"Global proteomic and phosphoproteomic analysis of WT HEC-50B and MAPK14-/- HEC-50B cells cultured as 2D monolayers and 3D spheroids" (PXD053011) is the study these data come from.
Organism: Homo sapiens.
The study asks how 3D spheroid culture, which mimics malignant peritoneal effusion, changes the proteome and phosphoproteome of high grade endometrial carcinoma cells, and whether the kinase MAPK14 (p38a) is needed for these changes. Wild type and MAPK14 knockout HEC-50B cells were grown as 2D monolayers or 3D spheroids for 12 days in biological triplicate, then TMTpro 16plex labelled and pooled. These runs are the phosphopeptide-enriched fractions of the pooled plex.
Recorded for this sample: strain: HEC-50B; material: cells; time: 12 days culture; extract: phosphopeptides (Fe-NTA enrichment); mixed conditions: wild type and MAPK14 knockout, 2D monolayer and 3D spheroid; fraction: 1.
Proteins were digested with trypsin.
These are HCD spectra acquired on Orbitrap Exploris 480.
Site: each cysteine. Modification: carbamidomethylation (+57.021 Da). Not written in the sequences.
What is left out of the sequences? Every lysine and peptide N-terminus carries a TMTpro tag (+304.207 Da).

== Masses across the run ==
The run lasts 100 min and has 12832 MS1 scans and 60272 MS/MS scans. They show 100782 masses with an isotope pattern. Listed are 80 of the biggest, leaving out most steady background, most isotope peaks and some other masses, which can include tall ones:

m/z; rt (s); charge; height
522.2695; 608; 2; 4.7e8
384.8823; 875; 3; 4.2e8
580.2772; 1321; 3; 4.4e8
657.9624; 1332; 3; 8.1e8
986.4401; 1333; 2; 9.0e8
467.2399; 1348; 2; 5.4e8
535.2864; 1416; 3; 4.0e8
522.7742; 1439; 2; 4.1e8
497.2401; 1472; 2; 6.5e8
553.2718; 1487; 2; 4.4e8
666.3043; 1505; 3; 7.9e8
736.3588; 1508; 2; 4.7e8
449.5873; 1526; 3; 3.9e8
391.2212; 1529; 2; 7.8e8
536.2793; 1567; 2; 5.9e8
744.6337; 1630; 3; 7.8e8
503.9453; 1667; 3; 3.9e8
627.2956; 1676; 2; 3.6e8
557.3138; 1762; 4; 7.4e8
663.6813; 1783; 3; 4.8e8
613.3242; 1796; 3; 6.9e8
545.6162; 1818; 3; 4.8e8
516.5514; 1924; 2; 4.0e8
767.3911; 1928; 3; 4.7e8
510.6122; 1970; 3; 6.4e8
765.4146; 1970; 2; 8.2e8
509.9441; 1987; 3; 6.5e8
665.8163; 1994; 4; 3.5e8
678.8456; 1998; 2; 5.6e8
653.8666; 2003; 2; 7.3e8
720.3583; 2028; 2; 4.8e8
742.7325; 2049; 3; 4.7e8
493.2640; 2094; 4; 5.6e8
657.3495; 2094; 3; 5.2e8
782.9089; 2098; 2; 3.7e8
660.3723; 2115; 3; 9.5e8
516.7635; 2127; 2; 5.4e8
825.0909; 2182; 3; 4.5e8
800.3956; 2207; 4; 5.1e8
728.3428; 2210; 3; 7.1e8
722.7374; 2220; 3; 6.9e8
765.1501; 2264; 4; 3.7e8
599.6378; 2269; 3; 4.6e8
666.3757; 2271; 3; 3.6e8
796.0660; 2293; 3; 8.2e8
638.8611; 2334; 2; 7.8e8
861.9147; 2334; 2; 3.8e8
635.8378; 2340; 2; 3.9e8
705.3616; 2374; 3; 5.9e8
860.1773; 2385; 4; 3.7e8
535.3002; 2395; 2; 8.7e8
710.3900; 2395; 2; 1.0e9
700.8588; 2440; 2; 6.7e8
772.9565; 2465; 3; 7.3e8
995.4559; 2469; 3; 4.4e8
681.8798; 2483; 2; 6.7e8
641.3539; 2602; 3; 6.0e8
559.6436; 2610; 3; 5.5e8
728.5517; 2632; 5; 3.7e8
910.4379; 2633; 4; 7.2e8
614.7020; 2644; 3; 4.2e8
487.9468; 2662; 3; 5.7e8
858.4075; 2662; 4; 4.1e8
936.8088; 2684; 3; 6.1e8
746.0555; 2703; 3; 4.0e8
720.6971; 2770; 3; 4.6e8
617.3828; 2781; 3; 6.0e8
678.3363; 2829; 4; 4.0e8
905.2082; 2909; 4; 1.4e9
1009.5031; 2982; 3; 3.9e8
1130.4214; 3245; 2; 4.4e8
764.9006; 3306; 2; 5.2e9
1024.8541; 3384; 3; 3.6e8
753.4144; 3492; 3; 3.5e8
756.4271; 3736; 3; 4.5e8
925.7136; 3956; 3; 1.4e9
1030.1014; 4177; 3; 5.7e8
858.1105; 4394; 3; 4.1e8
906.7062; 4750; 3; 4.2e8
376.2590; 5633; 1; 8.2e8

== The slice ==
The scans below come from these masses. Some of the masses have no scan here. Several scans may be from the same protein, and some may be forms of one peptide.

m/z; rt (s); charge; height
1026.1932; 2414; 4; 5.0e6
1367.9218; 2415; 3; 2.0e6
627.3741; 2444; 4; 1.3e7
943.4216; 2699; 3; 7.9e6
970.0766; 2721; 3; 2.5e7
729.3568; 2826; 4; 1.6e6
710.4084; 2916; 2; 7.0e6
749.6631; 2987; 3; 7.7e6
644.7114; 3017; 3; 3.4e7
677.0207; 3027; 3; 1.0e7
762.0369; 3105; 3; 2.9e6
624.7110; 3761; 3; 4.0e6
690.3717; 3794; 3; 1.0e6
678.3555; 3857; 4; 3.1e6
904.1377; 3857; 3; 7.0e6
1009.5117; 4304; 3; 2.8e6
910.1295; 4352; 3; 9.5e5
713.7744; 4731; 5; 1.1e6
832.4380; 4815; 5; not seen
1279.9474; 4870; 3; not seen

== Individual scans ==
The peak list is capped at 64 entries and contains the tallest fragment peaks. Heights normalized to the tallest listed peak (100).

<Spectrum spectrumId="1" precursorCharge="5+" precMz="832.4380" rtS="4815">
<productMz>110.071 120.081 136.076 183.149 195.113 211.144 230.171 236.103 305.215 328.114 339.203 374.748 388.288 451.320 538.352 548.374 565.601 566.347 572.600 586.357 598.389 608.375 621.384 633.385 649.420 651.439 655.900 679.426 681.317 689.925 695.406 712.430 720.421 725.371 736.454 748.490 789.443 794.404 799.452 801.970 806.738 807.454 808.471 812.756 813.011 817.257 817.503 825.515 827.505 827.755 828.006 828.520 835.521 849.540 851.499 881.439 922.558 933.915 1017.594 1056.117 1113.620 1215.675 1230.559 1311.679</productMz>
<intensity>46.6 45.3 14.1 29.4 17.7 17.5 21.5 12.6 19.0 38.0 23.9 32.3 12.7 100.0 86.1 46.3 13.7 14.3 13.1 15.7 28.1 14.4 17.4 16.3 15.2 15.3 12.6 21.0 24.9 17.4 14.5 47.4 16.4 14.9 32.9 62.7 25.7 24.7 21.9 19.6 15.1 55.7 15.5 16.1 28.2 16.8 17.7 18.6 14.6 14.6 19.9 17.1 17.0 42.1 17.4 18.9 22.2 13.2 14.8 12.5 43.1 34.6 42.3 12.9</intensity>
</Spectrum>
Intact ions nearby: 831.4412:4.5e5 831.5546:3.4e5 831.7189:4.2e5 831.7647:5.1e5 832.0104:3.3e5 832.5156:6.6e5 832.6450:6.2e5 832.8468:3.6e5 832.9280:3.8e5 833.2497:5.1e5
What it could be:
1. GISASSPLQTSLVRPAGLADFGPSSASS[Phospho]PLSSPLSK [0.45]
2. GISASSPLQTSLVRPAGLADFGPSSAS[Phospho]SPLSSPLSK [0.20]
3. GISASSPLQTSLVRPAGLADFGPSS[Phospho]ASSPLSSPLSK [0.10]
4. GISASSPLQTSLVRPAGLADFGPS[Phospho]SASSPLSSPLSK [0.10]
5. anything else [0.15]
From: Chromatin-remodeling ATPase INO80 (INO80, Q9ULG1)
Marked peaks for the leading candidate: 451.320 = y1, 538.352 = y2, 748.490 = y4, 807.454 = b6, 120.081 = imm F, 1113.620 = b20++, 1215.675 = b22++, 374.748 = y4++, 789.443 = b6-H2O, 339.203 = PLQ internal, 922.558 = y6, 305.215 = intact tag, 817.503 = y5-H2O, 851.499 = b14++, 835.521 = y5, 720.421 = b5, 633.385 = b4, 651.439 = y3, 1017.594 = b8, 1056.117 = b19++

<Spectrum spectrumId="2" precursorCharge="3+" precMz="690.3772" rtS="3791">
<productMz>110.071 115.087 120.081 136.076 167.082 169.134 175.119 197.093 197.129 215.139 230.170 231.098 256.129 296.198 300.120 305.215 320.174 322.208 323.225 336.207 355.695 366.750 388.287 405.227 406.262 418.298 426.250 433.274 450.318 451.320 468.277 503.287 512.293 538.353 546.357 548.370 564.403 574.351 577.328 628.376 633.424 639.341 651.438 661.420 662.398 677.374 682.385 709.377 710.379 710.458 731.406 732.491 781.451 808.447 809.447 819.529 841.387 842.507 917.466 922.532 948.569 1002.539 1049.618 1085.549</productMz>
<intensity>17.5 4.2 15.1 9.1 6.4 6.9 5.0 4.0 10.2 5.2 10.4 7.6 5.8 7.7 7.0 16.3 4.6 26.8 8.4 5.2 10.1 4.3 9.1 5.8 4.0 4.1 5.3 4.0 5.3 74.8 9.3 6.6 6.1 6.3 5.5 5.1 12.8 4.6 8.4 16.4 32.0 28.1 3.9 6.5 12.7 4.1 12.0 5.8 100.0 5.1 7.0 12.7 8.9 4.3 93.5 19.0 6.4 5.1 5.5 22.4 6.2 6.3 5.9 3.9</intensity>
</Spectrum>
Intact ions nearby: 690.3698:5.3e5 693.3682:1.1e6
What it could be:
1. YNGAVLTESVS[Phospho]LK [0.99]
From: Protein sidekick-1 (SDK1, Q7Z5N4)
Marked peaks: 710.379 = b4, 809.447 = b5, 451.320 = y1, 633.424 = y3-H3PO4, 639.341 = b3, 922.532 = b6, 819.529 = y5-H3PO4, 305.215 = intact tag, 564.403 = y2, 732.491 = y4-H3PO4, 682.385 = a4, 197.129 = LT-H2O internal, 468.277 = b1, 136.076 = imm Y, 781.451 = a5, 231.098 = TE internal, 731.406 = y3, 948.569 = y6-H3PO4, 1049.618 = y7-H3PO4, 215.139 = LT internal, 366.750 = y4-H3PO4++

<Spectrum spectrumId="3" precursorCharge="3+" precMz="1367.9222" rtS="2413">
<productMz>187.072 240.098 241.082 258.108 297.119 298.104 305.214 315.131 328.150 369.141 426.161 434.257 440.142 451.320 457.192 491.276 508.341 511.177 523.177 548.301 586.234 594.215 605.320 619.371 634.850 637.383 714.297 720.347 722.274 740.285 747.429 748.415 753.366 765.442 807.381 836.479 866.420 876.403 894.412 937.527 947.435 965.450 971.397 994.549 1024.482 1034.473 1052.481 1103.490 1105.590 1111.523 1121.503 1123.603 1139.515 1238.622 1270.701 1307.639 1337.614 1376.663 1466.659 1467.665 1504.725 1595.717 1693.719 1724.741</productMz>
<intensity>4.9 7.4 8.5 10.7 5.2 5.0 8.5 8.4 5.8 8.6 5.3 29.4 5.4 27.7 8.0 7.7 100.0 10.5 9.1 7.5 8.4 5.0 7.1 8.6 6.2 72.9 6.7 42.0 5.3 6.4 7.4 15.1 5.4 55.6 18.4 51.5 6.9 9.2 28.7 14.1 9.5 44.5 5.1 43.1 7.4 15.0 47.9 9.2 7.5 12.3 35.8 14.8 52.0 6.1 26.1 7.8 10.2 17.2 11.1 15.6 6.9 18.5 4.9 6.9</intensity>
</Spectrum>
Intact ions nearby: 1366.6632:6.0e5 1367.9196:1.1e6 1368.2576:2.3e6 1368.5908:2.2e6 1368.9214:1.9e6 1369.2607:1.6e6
What it could be:
1. EGGGDSSASSPTEEEQEQGEIGACS[Phospho]DEGTAQEGK [0.99]
From: MARCKS-related protein (MARCKSL1, P49006)
Marked peaks: 508.341 = y2, 637.383 = y3, 765.442 = y4, 1139.515 = b10, 836.479 = y5, 1052.481 = b9, 965.450 = b8, 994.549 = y7, 720.347 = b5, 1121.503 = b10-H2O, 434.257 = b1, 894.412 = b7, 451.320 = y1, 807.381 = b6, 1467.665 = y11-H3PO4, 748.415 = y4-NH3, 1034.473 = b9-H2O, 937.527 = y6, 1111.523 = a10, 1466.659 = b13, 258.108 = EQ internal, 1337.614 = b12, 947.435 = b8-H2O, 876.403 = b7-H2O, 619.371 = y3-H2O, 305.214 = intact tag, 586.234 = PTEEE internal, 315.131 = EQG internal, 457.192 = PTEE internal, 1307.639 = y10-H3PO4, 491.276 = b2, 1105.590 = y8-H2O, 548.301 = b3, 747.429 = y4-H2O, 240.098 = EQ-H2O internal, 1024.482 = a9, 605.320 = b4, 866.420 = a7, 1724.741 = b15, 714.297 = PTEEEQ internal, 1238.622 = y9, 328.150 = PTE internal, 297.119 = EQG-H2O internal, 187.072 = GE internal, 1693.719 = y13

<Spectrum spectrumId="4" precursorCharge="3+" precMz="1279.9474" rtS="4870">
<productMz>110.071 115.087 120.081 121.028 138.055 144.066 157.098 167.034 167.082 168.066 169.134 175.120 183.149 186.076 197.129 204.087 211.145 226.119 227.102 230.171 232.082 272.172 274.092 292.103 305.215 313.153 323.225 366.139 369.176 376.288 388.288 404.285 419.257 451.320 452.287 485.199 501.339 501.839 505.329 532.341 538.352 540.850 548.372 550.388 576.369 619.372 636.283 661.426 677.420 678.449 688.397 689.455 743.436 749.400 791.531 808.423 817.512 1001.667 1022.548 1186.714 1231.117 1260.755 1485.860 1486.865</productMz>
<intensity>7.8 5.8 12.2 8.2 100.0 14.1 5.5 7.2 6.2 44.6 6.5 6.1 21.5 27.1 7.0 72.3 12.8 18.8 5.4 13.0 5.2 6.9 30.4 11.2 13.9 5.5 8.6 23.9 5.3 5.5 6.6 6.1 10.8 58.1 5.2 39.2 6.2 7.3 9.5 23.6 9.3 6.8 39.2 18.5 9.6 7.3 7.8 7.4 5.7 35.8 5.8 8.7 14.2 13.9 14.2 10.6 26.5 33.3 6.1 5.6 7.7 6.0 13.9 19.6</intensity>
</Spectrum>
What it could be:
1. NISS[Phospho]DDS[Phospho]EDGLDDSNPLLPQSGDPLIQVK at M+1 [0.50]
2. NISS[Phospho]DDSEDGLDDS[Phospho]NPLLPQSGDPLIQVK at M+1 [0.20]
3. NISSDDS[Phospho]EDGLDDS[Phospho]NPLLPQSGDPLIQVK at M+1 [0.15]
4. anything else [0.15]
From: Chromatin-remodeling ATPase INO80 (INO80, Q9ULG1)
Marked peaks for the leading candidate: 451.320 = y1, 485.199 = PQSGD internal, 678.449 = y3, 1001.667 = y6, 532.341 = b2, 1486.865 = y11 isotope, 550.388 = y2, 791.531 = y4, 743.436 = y11++, 305.215 = intact tag, 1485.860 = y11, 419.257 = b1, 661.426 = y3-NH3, 501.839 = y6++ isotope, 619.372 = b3, 501.339 = y6++, 1260.755 = y9, 688.397 = b4-H3PO4, 313.153 = PQS internal, 452.287 = LLPQ internal

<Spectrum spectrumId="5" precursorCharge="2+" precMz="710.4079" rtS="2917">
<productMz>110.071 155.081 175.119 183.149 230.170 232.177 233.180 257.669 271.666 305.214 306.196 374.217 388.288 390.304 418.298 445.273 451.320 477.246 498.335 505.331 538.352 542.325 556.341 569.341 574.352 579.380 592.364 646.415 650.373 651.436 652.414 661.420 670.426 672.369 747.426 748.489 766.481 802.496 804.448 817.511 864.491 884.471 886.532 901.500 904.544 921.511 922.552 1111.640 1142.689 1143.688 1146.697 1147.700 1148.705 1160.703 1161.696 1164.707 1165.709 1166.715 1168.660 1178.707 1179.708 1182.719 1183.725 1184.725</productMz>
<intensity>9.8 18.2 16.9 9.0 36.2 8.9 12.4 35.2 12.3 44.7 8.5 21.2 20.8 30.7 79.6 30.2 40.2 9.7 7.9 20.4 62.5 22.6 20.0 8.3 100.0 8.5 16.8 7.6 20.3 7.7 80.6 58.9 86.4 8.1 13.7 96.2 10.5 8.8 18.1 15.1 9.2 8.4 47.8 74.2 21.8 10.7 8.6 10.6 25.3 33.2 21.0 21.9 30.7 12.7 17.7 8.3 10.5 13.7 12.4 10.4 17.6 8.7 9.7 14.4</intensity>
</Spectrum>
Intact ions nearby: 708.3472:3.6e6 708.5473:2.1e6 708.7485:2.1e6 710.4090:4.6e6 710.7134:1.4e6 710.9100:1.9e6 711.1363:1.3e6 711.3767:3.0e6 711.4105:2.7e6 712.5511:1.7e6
What it could be:
1. LSS[Phospho]PISK [0.98]
From: Chromatin-remodeling ATPase INO80 (INO80, Q9ULG1) (or a close relative)
Marked peaks: 574.352 = b3-H3PO4, 748.489 = y4, 418.298 = b1, 538.352 = y2, 661.420 = parent-H3PO4++, 305.214 = intact tag, 451.320 = y1, 390.304 = a1, 904.544 = y6-H3PO4, 505.331 = b2, 817.511 = y5-H3PO4, 651.436 = y3

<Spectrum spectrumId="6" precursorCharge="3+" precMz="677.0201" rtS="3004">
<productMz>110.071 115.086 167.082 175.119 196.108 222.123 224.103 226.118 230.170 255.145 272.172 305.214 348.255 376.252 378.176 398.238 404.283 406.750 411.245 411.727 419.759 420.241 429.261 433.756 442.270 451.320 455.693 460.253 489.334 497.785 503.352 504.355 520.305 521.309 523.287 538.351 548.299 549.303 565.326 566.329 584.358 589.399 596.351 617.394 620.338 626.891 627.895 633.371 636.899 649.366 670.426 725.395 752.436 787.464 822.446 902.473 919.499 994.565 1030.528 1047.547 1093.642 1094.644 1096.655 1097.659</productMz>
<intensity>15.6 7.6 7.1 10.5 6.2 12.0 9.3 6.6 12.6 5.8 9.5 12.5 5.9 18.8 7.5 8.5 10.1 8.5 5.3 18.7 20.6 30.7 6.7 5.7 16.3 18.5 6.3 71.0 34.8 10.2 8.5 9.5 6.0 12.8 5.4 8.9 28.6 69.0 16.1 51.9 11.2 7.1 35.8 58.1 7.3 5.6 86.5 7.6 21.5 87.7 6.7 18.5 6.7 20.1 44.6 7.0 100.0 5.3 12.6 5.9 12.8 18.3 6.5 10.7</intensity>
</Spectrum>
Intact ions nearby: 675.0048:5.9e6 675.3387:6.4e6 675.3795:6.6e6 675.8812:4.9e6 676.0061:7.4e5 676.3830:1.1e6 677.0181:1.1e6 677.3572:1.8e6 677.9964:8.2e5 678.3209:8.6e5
What it could be:
1. ALQTS[Phospho]PQPPEGPGLPR [0.70]
2. ALQT[Phospho]SPQPPEGPGLPR [0.25]
From: Inositol hexakisphosphate and diphosphoinositol-pentakisphosphate kinase 1 (PPIP5K1, Q6PFW1)
Marked peaks for the leading candidate: 919.499 = y9, 460.253 = y9++, 617.394 = b3, 822.446 = y8, 596.351 = y6, 489.334 = b2, 787.464 = b5-H3PO4, 376.252 = b1, 411.727 = y8++, 725.395 = y7, 1030.528 = y10-NH3, 305.214 = intact tag, 175.119 = y1, 272.172 = y2, 589.399 = a3, 902.473 = y9-NH3, 226.118 = PQ internal, 348.255 = a1, 255.145 = y2-NH3

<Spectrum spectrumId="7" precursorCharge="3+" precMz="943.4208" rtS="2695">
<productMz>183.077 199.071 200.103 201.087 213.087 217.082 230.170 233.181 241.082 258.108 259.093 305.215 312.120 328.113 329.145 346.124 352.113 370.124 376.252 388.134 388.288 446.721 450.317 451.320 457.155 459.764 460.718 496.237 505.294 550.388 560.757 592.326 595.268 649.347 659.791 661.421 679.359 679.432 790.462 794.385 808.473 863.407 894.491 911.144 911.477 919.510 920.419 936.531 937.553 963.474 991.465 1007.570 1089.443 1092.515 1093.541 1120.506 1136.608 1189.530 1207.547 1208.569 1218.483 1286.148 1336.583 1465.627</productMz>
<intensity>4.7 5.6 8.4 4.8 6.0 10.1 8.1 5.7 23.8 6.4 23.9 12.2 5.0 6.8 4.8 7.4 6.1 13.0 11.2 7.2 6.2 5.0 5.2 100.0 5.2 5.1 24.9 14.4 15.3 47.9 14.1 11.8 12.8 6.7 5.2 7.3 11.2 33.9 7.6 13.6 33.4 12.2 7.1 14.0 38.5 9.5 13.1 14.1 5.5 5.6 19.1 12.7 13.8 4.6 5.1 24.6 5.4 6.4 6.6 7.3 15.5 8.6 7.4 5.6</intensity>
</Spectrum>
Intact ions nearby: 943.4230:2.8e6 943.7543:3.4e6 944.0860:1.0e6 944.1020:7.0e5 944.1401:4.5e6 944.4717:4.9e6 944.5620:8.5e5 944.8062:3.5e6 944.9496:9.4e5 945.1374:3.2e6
What it could be:
1. AESSDS[Phospho]GAESEEEEAQEEVK [0.99]
From: Acyl-CoA-binding domain-containing protein 5 (ACBD5, Q5T8D3)
Marked peaks: 451.320 = y1, 550.388 = y2, 679.432 = y3, 808.473 = y4, 1120.506 = b9-H3PO4, 259.093 = EE internal, 241.082 = EE-H2O internal, 991.465 = b8-H3PO4, 1218.483 = b9, 505.294 = b2, 936.531 = y5, 1089.443 = b8, 794.385 = b5, 920.419 = b7-H3PO4, 370.124 = EEE-H2O internal, 1007.570 = y6, 305.215 = intact tag, 863.407 = b6-H3PO4, 592.326 = b3, 376.252 = b1, 679.359 = b4, 217.082 = ES internal, 919.510 = y5-NH3, 200.103 = AQ internal, 790.462 = y4-H2O, 1336.583 = b11-H3PO4, 346.124 = ESE internal, 661.421 = y3-H2O, 388.134 = EEE internal, 328.113 = ESE-H2O internal, 1207.547 = b10-H3PO4, 258.108 = QE internal, 199.071 = ES-H2O internal, 1465.627 = b12-H3PO4, 1136.608 = y7, 459.764 = y5-H2O++, 201.087 = AE internal, 329.145 = EAQ internal, 183.077 = AE-H2O internal

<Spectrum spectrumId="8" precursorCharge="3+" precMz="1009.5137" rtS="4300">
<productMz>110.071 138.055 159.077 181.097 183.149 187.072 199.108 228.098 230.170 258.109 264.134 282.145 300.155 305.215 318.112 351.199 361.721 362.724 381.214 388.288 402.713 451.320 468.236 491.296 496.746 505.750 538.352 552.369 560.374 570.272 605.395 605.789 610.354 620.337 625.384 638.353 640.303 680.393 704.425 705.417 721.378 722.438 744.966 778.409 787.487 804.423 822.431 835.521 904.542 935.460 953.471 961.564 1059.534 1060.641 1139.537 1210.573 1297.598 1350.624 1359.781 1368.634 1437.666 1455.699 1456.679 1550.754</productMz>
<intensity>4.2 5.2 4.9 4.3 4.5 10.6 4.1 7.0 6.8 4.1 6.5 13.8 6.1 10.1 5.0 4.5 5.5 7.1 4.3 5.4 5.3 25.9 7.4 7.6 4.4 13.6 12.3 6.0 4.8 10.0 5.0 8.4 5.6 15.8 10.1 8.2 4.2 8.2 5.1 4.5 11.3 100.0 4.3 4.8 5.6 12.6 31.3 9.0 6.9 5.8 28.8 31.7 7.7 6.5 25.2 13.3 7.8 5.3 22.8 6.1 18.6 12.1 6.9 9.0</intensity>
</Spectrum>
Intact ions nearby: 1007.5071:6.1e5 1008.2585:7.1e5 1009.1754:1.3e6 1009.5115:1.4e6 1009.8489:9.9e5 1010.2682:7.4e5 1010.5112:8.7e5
What it could be:
1. WETTMGEASASIPTTVGS[Phospho]LPSSK at M+1 [0.99]
From: Hamartin (TSC1, Q92574)
Marked peaks: 722.438 = y4, 961.564 = y7-H3PO4, 822.431 = b4, 953.471 = b5, 451.320 = y1, 1139.537 = b7, 1359.781 = y11-H3PO4, 1437.666 = b11-H2O, 620.337 = b2, 282.145 = PTT-H2O internal, 1210.573 = b8, 804.423 = b4-H2O, 538.352 = y2, 721.378 = b3, 187.072 = GE internal, 625.384 = y3, 305.215 = intact tag, 1550.754 = b12-H2O, 835.521 = y5, 680.393 = y11-H3PO4++, 1297.598 = b9, 1059.534 = y7, 491.296 = b1, 904.542 = y6-H3PO4, 1060.641 = y8-H3PO4, 300.155 = PTT internal, 1368.634 = b10, 935.460 = b5-H2O, 361.721 = y4++, 1350.624 = b10-H2O, 704.425 = y4-H2O, 318.112 = MGE internal, 159.077 = AS internal, 705.417 = y4-NH3, 181.097 = PT-H2O internal, 199.108 = PT internal, 258.109 = GEA internal

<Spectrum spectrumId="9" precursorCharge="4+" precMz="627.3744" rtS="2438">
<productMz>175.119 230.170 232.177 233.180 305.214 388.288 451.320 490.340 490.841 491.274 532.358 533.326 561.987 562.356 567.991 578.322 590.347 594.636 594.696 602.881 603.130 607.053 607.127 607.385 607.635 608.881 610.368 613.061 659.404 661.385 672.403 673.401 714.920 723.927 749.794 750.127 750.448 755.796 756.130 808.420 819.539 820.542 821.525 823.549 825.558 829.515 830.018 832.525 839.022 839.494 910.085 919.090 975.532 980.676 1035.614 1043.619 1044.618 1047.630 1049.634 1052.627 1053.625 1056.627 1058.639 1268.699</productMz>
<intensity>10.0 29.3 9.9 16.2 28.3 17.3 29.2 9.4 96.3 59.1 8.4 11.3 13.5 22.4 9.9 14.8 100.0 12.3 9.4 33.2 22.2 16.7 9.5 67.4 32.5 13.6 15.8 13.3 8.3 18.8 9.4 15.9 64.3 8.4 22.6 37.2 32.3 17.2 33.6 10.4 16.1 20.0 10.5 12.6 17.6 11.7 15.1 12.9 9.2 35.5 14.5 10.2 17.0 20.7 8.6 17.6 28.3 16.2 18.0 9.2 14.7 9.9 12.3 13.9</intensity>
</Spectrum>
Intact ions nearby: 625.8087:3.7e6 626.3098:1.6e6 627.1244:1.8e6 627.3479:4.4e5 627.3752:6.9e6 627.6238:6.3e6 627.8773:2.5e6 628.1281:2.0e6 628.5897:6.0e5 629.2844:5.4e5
What it could be:
1. GEVPPKET[Phospho]PKK [0.99]
From: MARCKS-related protein (MARCKSL1, P49006)
Marked peaks: 590.347 = b3, 490.841 = y3++, 714.920 = b8-H3PO4++, 491.274 = b2, 602.881 = parent-H3PO4++++, 451.320 = y1, 305.214 = intact tag, 562.356 = a3, 603.130 = parent-H3PO4++++ isotope, 980.676 = y3, 673.401 = b7++, 910.085 = y8-H3PO4++, 608.881 = b6++, 532.358 = y4-H3PO4++, 659.404 = PKE internal

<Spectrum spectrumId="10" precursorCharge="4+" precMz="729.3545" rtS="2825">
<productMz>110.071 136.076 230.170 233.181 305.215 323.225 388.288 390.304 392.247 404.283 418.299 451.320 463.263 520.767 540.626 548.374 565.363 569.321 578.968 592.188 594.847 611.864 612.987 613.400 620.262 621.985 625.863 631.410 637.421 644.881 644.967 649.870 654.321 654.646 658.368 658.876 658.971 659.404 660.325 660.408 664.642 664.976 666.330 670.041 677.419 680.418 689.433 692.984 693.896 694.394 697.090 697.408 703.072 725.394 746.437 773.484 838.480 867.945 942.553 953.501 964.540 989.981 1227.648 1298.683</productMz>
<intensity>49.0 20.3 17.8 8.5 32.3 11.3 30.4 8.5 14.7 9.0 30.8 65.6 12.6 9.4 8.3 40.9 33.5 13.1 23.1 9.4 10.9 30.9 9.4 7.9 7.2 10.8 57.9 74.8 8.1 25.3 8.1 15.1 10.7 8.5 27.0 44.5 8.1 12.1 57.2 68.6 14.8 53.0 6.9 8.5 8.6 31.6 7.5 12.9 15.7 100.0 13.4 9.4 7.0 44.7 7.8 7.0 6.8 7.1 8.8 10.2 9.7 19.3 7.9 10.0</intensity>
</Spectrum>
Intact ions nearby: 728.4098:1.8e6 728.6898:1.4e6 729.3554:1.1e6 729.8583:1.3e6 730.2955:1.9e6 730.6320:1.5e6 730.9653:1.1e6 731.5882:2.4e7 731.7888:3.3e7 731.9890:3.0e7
What it could be:
1. SPPRPSPGGLHYS[Phospho]DEDICNK [0.98]
From: Protein sidekick-1 (SDK1, Q7Z5N4)
Marked peaks: 694.394 = b11++, 451.320 = y1, 625.863 = b10++, 110.071 = imm H, 725.394 = y3, 565.363 = y2, 305.215 = intact tag, 136.076 = imm Y, 989.981 = b16-H3PO4++, 392.247 = b1, 569.321 = b9++, 692.984 = b16+++, 463.263 = b11+++, 953.501 = y5, 654.646 = b15+++, 867.945 = b14-H3PO4++, 838.480 = y4

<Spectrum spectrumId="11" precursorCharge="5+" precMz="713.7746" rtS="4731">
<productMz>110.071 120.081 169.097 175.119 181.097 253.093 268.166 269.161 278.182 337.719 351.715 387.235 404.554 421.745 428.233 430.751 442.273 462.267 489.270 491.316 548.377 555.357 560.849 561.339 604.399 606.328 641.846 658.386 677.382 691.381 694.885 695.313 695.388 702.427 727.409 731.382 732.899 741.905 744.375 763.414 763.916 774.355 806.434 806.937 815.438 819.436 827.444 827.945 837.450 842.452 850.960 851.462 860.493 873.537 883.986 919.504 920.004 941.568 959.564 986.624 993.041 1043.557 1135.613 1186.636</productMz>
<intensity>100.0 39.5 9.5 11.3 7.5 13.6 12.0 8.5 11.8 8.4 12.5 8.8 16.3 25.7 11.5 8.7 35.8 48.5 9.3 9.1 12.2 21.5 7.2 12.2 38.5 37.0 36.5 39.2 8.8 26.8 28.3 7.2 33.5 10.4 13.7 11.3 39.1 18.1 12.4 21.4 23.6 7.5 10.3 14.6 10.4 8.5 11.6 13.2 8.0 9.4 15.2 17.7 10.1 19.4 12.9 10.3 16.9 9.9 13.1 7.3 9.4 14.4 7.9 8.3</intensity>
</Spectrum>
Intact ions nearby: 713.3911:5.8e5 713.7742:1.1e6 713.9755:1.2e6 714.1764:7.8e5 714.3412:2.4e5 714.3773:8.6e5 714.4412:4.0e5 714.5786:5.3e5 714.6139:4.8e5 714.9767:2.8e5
What it could be:
1. HLFASVHDAVTFALQHPRPVPDS[Phospho]PVSVTR [0.99]
From: Solute carrier family 26 member 6 (SLC26A6, Q9BXS9)
Marked peaks: 110.071 = imm H, 462.267 = y4, 120.081 = imm F, 658.386 = y6, 732.899 = b11-H2O++, 606.328 = b8++, 641.846 = b9++, 442.273 = b1, 695.388 = y13-H3PO4++ isotope, 694.885 = y13-H3PO4++, 691.381 = b10++, 421.745 = b5-H2O++, 763.916 = y14-H3PO4++ isotope, 555.357 = b2, 763.414 = y14-H3PO4++, 741.905 = b11++, 851.462 = b13++ isotope, 920.004 = y17-H3PO4++ isotope, 404.554 = b8+++, 850.960 = b13++, 806.937 = b12-H2O++ isotope, 1043.557 = y19-H3PO4++, 727.409 = y7-H3PO4, 253.093 = HD internal, 827.945 = y15-H3PO4++ isotope, 959.564 = b6, 883.986 = y16-H3PO4++, 351.715 = b3++, 561.339 = y5, 278.182 = b2++, 827.444 = y15-H3PO4++, 428.233 = b9+++, 175.119 = y1, 815.438 = b12++, 702.427 = b3, 919.504 = y17-H3PO4++, 806.434 = b12-H2O++, 860.493 = b5, 993.041 = y18-H3PO4++, 387.235 = b4++, 430.751 = b5++, 1135.613 = y11-H3PO4

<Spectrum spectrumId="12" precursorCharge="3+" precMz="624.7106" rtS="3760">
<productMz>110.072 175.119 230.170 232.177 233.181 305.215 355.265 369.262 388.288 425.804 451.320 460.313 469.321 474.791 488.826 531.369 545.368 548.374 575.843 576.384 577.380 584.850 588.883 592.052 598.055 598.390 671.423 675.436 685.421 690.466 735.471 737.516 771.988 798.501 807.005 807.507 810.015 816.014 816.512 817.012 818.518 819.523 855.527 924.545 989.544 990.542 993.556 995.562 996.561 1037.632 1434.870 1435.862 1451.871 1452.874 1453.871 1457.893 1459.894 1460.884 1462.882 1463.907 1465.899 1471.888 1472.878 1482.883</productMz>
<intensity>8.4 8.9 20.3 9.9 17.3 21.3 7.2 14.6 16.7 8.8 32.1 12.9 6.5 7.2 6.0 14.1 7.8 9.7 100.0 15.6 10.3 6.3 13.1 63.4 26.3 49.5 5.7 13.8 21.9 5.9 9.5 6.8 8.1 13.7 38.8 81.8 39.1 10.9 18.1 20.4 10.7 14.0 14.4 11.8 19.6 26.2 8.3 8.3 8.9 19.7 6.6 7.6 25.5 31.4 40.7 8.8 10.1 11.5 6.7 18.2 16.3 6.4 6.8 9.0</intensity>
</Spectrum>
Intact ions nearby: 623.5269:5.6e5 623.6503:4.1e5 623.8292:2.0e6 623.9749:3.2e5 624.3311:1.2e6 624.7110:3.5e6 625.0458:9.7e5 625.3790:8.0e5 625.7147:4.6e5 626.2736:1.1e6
What it could be:
1. KLS[Phospho]GLSFK [0.99]
From: MARCKS-related protein (MARCKSL1, P49006)
Marked peaks: 592.052 = parent-H3PO4+++, 598.390 = y2, 451.320 = y1, 685.421 = y3, 305.215 = intact tag, 1037.632 = y7-H3PO4, 369.262 = b1++, 855.527 = y5, 798.501 = y4, 588.883 = b6-H3PO4++, 460.313 = b3-H3PO4++, 924.545 = y6-H3PO4, 425.804 = b2++, 545.368 = b5-H3PO4++, 737.516 = b1, 488.826 = b4-H3PO4++

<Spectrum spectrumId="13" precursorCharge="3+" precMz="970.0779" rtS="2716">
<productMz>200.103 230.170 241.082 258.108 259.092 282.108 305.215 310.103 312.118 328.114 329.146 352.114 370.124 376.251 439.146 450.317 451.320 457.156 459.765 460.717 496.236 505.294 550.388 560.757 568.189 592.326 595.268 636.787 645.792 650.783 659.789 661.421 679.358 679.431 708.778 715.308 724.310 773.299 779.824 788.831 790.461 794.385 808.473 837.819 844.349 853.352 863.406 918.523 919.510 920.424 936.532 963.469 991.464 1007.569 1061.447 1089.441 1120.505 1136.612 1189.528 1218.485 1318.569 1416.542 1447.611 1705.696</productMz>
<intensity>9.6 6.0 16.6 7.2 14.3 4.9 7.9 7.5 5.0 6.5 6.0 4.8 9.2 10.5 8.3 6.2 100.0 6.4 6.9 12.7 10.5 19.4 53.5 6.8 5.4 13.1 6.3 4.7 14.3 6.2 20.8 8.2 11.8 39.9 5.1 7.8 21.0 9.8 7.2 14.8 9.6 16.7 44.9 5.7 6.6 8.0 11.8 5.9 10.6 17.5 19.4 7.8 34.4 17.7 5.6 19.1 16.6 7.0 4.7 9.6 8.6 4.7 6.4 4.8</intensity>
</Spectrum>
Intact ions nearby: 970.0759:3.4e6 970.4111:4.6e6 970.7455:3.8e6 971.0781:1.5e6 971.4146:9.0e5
Relative to scan 7, this peptide measures about 79.97 Da heavier. Recurring here: that scan's b9, y1, y2, y3, y4, y5, y6 and y7.
What it could be:
1. AESSDS[Phospho]GAES[Phospho]EEEEAQEEVK [0.99]
From: Acyl-CoA-binding domain-containing protein 5 (ACBD5, Q5T8D3)
Marked peaks: 451.320 = y1, 550.388 = y2, 808.473 = y4, 679.431 = y3, 991.464 = b8-H3PO4, 936.532 = y5, 505.294 = b2, 1089.441 = b8, 1007.569 = y6, 920.424 = b7-H3PO4, 794.385 = b5, 1120.505 = b9-H3PO4, 241.082 = EE-H2O internal, 259.092 = EE internal, 592.326 = b3, 863.406 = b6-H3PO4, 679.358 = b4, 919.510 = y5-NH3, 376.251 = b1, 200.103 = AQ internal, 790.461 = y4-H2O, 1218.485 = b9, 661.421 = y3-H2O, 305.215 = intact tag, 258.108 = QE internal, 1136.612 = y7, 459.765 = y5-H2O++, 329.146 = EAQ internal, 918.523 = y5-H2O, 1061.447 = a8, 1416.542 = b11-H3PO4

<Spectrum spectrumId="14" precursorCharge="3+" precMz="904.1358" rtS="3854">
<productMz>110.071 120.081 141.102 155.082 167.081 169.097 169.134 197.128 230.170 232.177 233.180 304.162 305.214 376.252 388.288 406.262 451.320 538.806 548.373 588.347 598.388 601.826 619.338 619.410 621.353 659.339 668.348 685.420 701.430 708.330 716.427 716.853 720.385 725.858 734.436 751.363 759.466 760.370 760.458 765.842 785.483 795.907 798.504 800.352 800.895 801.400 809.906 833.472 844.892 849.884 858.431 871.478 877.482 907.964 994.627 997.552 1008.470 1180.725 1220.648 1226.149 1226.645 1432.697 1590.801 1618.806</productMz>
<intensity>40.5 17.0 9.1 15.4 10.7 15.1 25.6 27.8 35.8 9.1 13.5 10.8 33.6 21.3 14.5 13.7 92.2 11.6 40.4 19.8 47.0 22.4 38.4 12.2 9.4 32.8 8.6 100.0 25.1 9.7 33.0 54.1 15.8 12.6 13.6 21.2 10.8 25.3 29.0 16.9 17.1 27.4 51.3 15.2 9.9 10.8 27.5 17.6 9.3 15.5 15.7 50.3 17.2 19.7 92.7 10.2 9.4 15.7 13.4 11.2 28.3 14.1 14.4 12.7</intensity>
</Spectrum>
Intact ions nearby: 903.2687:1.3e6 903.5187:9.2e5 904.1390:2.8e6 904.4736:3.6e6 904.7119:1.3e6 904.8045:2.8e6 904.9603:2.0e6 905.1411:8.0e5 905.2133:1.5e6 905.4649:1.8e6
What it could be:
1. AQDTISRGS[Phospho]DDSVPVISFK [0.95]
2. AQDTIS[Phospho]RGSDDSVPVISFK [0.05]
From: Ribosomal protein S6 kinase delta-1 (RPS6KC1, Q96S38)
Marked peaks for the leading candidate: 685.420 = y3, 994.627 = y6, 451.320 = y1, 716.853 = b11-H3PO4++, 798.504 = y4, 871.478 = parent-H3PO4+++, 598.388 = y2, 619.338 = b3, 305.214 = intact tag, 659.339 = b10-H3PO4++, 197.128 = VP internal, 809.906 = b13-H3PO4++, 169.134 = VP-CO internal, 760.370 = b12-H3PO4++, 601.826 = b9-H3PO4++, 376.252 = b1, 907.964 = b15-H3PO4++, 833.472 = b5, 120.081 = imm F, 765.842 = b11++, 720.385 = b4, 1180.725 = y8, 858.431 = b14-H3PO4++, 849.884 = b13-H2O++, 800.352 = b12-H2O++, 1432.697 = b11-H3PO4, 1618.806 = b13-H3PO4, 538.806 = b7++, 997.552 = y16-H3PO4++, 708.330 = b10++

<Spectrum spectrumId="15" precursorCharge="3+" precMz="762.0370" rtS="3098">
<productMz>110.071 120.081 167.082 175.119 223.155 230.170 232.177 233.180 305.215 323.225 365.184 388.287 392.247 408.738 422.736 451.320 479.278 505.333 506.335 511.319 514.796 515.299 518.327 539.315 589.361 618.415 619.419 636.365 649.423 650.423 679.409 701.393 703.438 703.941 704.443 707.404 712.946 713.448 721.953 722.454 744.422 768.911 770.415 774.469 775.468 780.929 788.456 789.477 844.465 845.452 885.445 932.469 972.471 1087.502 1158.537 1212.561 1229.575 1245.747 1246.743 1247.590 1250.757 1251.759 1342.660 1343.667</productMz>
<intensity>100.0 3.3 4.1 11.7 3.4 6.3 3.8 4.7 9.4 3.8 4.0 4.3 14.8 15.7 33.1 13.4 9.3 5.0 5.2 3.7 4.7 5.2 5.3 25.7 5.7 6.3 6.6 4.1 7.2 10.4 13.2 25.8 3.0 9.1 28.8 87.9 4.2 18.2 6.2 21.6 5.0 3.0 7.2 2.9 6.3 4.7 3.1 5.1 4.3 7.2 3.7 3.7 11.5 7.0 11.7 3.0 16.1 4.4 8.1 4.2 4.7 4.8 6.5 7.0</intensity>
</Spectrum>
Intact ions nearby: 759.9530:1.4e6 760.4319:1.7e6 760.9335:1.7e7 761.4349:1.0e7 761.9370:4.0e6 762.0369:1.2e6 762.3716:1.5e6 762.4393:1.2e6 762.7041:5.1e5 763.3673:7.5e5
What it could be:
1. SFPAHLAADSDS[Phospho]PSTQLR [0.95]
From: Ribosomal protein S6 kinase delta-1 (RPS6KC1, Q96S38)
Marked peaks: 110.071 = imm H, 707.404 = b4, 422.736 = b5++, 701.393 = y6, 539.315 = b2, 1229.575 = y12-H3PO4, 392.247 = b1, 679.409 = a4, 175.119 = y1, 1158.537 = y11-H3PO4, 972.471 = y9-H3PO4, 305.215 = intact tag, 479.278 = b6++, 770.415 = y7-H3PO4, 1343.667 = y13-H3PO4 isotope, 1087.502 = y10-H3PO4, 1342.660 = y13-H3PO4, 515.299 = b7++ isotope, 514.796 = b7++, 844.465 = b5, 636.365 = b3, 511.319 = a2, 885.445 = y8-H3PO4, 120.081 = imm F

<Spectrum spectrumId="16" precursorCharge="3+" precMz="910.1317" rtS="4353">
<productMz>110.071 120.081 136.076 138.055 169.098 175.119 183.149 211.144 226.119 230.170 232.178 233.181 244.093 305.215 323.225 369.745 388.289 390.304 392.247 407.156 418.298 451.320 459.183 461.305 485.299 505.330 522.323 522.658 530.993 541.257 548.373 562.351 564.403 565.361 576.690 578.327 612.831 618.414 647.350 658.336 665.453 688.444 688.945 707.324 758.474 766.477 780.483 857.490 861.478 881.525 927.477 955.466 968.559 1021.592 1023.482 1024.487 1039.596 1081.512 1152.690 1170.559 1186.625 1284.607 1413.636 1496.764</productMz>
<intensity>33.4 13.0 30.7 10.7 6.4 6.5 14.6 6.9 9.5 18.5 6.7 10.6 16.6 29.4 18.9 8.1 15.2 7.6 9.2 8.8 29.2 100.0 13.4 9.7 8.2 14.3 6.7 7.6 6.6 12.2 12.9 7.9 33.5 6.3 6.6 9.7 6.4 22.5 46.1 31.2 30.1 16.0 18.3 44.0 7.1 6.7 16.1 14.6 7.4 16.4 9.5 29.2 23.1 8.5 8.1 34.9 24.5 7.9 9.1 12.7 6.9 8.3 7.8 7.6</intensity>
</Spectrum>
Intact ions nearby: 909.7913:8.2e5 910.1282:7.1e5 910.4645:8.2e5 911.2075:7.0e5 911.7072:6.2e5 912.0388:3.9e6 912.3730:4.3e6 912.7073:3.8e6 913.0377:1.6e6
What it could be:
1. ICS[Phospho]PLSGANEYIASTDTLK [0.99]
From: Ribosomal protein S6 kinase delta-1 (RPS6KC1, Q96S38)
Marked peaks: 451.320 = y1, 647.350 = b3-H3PO4, 1024.487 = b6-H2O, 564.403 = y2, 136.076 = imm Y, 665.453 = y3, 305.215 = intact tag, 418.298 = b1, 955.466 = b5, 1039.596 = y7, 968.559 = y6, 244.093 = NE internal, 881.525 = y5, 780.483 = y4, 183.149 = PL-CO internal, 857.490 = b5-H3PO4, 1170.559 = b8, 578.327 = b2, 1152.690 = y8, 407.156 = NEY internal, 1021.592 = y7-H2O, 1284.607 = b9, 1081.512 = b7-H2O, 1413.636 = b10, 390.304 = a1, 211.144 = PL internal, 1186.625 = b9-H3PO4

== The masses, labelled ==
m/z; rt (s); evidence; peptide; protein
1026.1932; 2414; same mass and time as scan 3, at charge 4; EGGGDSSASSPTEEEQEQGEIGACS[Phospho]DEGTAQEGK; MARCKSL1
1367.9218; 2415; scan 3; EGGGDSSASSPTEEEQEQGEIGACS[Phospho]DEGTAQEGK; MARCKSL1
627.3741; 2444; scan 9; GEVPPKET[Phospho]PKK; MARCKSL1
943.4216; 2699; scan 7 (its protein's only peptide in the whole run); AESSDS[Phospho]GAESEEEEAQEEVK; ACBD5 (rests on one peptide)
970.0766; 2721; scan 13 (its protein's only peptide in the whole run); AESSDS[Phospho]GAES[Phospho]EEEEAQEEVK; ACBD5 (rests on one peptide)
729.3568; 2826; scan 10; SPPRPSPGGLHYS[Phospho]DEDICNK; SDK1
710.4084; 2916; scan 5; LSS[Phospho]PISK; INO80 (or a close relative)
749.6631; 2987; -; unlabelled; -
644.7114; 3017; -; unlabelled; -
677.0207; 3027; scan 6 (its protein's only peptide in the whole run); ALQTS[Phospho]PQPPEGPGLPR (site uncertain); PPIP5K1 (rests on one peptide)
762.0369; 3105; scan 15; SFPAHLAADSDS[Phospho]PSTQLR; RPS6KC1
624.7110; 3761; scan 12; KLS[Phospho]GLSFK; MARCKSL1
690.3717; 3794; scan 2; YNGAVLTESVS[Phospho]LK; SDK1
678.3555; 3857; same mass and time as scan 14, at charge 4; AQDTISRGS[Phospho]DDSVPVISFK (site uncertain); RPS6KC1
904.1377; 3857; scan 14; AQDTISRGS[Phospho]DDSVPVISFK (site uncertain); RPS6KC1
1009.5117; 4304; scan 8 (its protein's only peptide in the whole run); WETTMGEASASIPTTVGS[Phospho]LPSSK at M+1; TSC1 (rests on one peptide)
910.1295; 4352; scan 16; ICS[Phospho]PLSGANEYIASTDTLK; RPS6KC1
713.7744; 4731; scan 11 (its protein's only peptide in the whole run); HLFASVHDAVTFALQHPRPVPDS[Phospho]PVSVTR; SLC26A6 (rests on one peptide)
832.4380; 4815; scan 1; GISASSPLQTSLVRPAGLADFGPSSASS[Phospho]PLSSPLSK (site uncertain); INO80
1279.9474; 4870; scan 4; NISS[Phospho]DDS[Phospho]EDGLDDSNPLLPQSGDPLIQVK at M+1 (site uncertain); INO80

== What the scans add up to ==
- Scans 1, 4 and 5: 3 peptides of Chromatin-remodeling ATPase INO80 (INO80, Q9ULG1). These scans cover residues 45-73 and 1485-1520 of its 1556 residues. 1 of the peptides could also come from a close relative.
- Scans 2 and 10: 2 peptides of Protein sidekick-1 (SDK1, Q7Z5N4). These scans cover residues 2085-2117 of its 2213 residues.
- Scans 3, 9 and 12: 3 peptides of MARCKS-related protein (MARCKSL1, P49006). These scans cover residues 78-88, 99-106 and 111-144 of its 195 residues.
- Scans 14, 15 and 16: 3 peptides of Ribosomal protein S6 kinase delta-1 (RPS6KC1, Q96S38). These scans cover residues 549-566, 656-674 and 821-839 of its 1066 residues.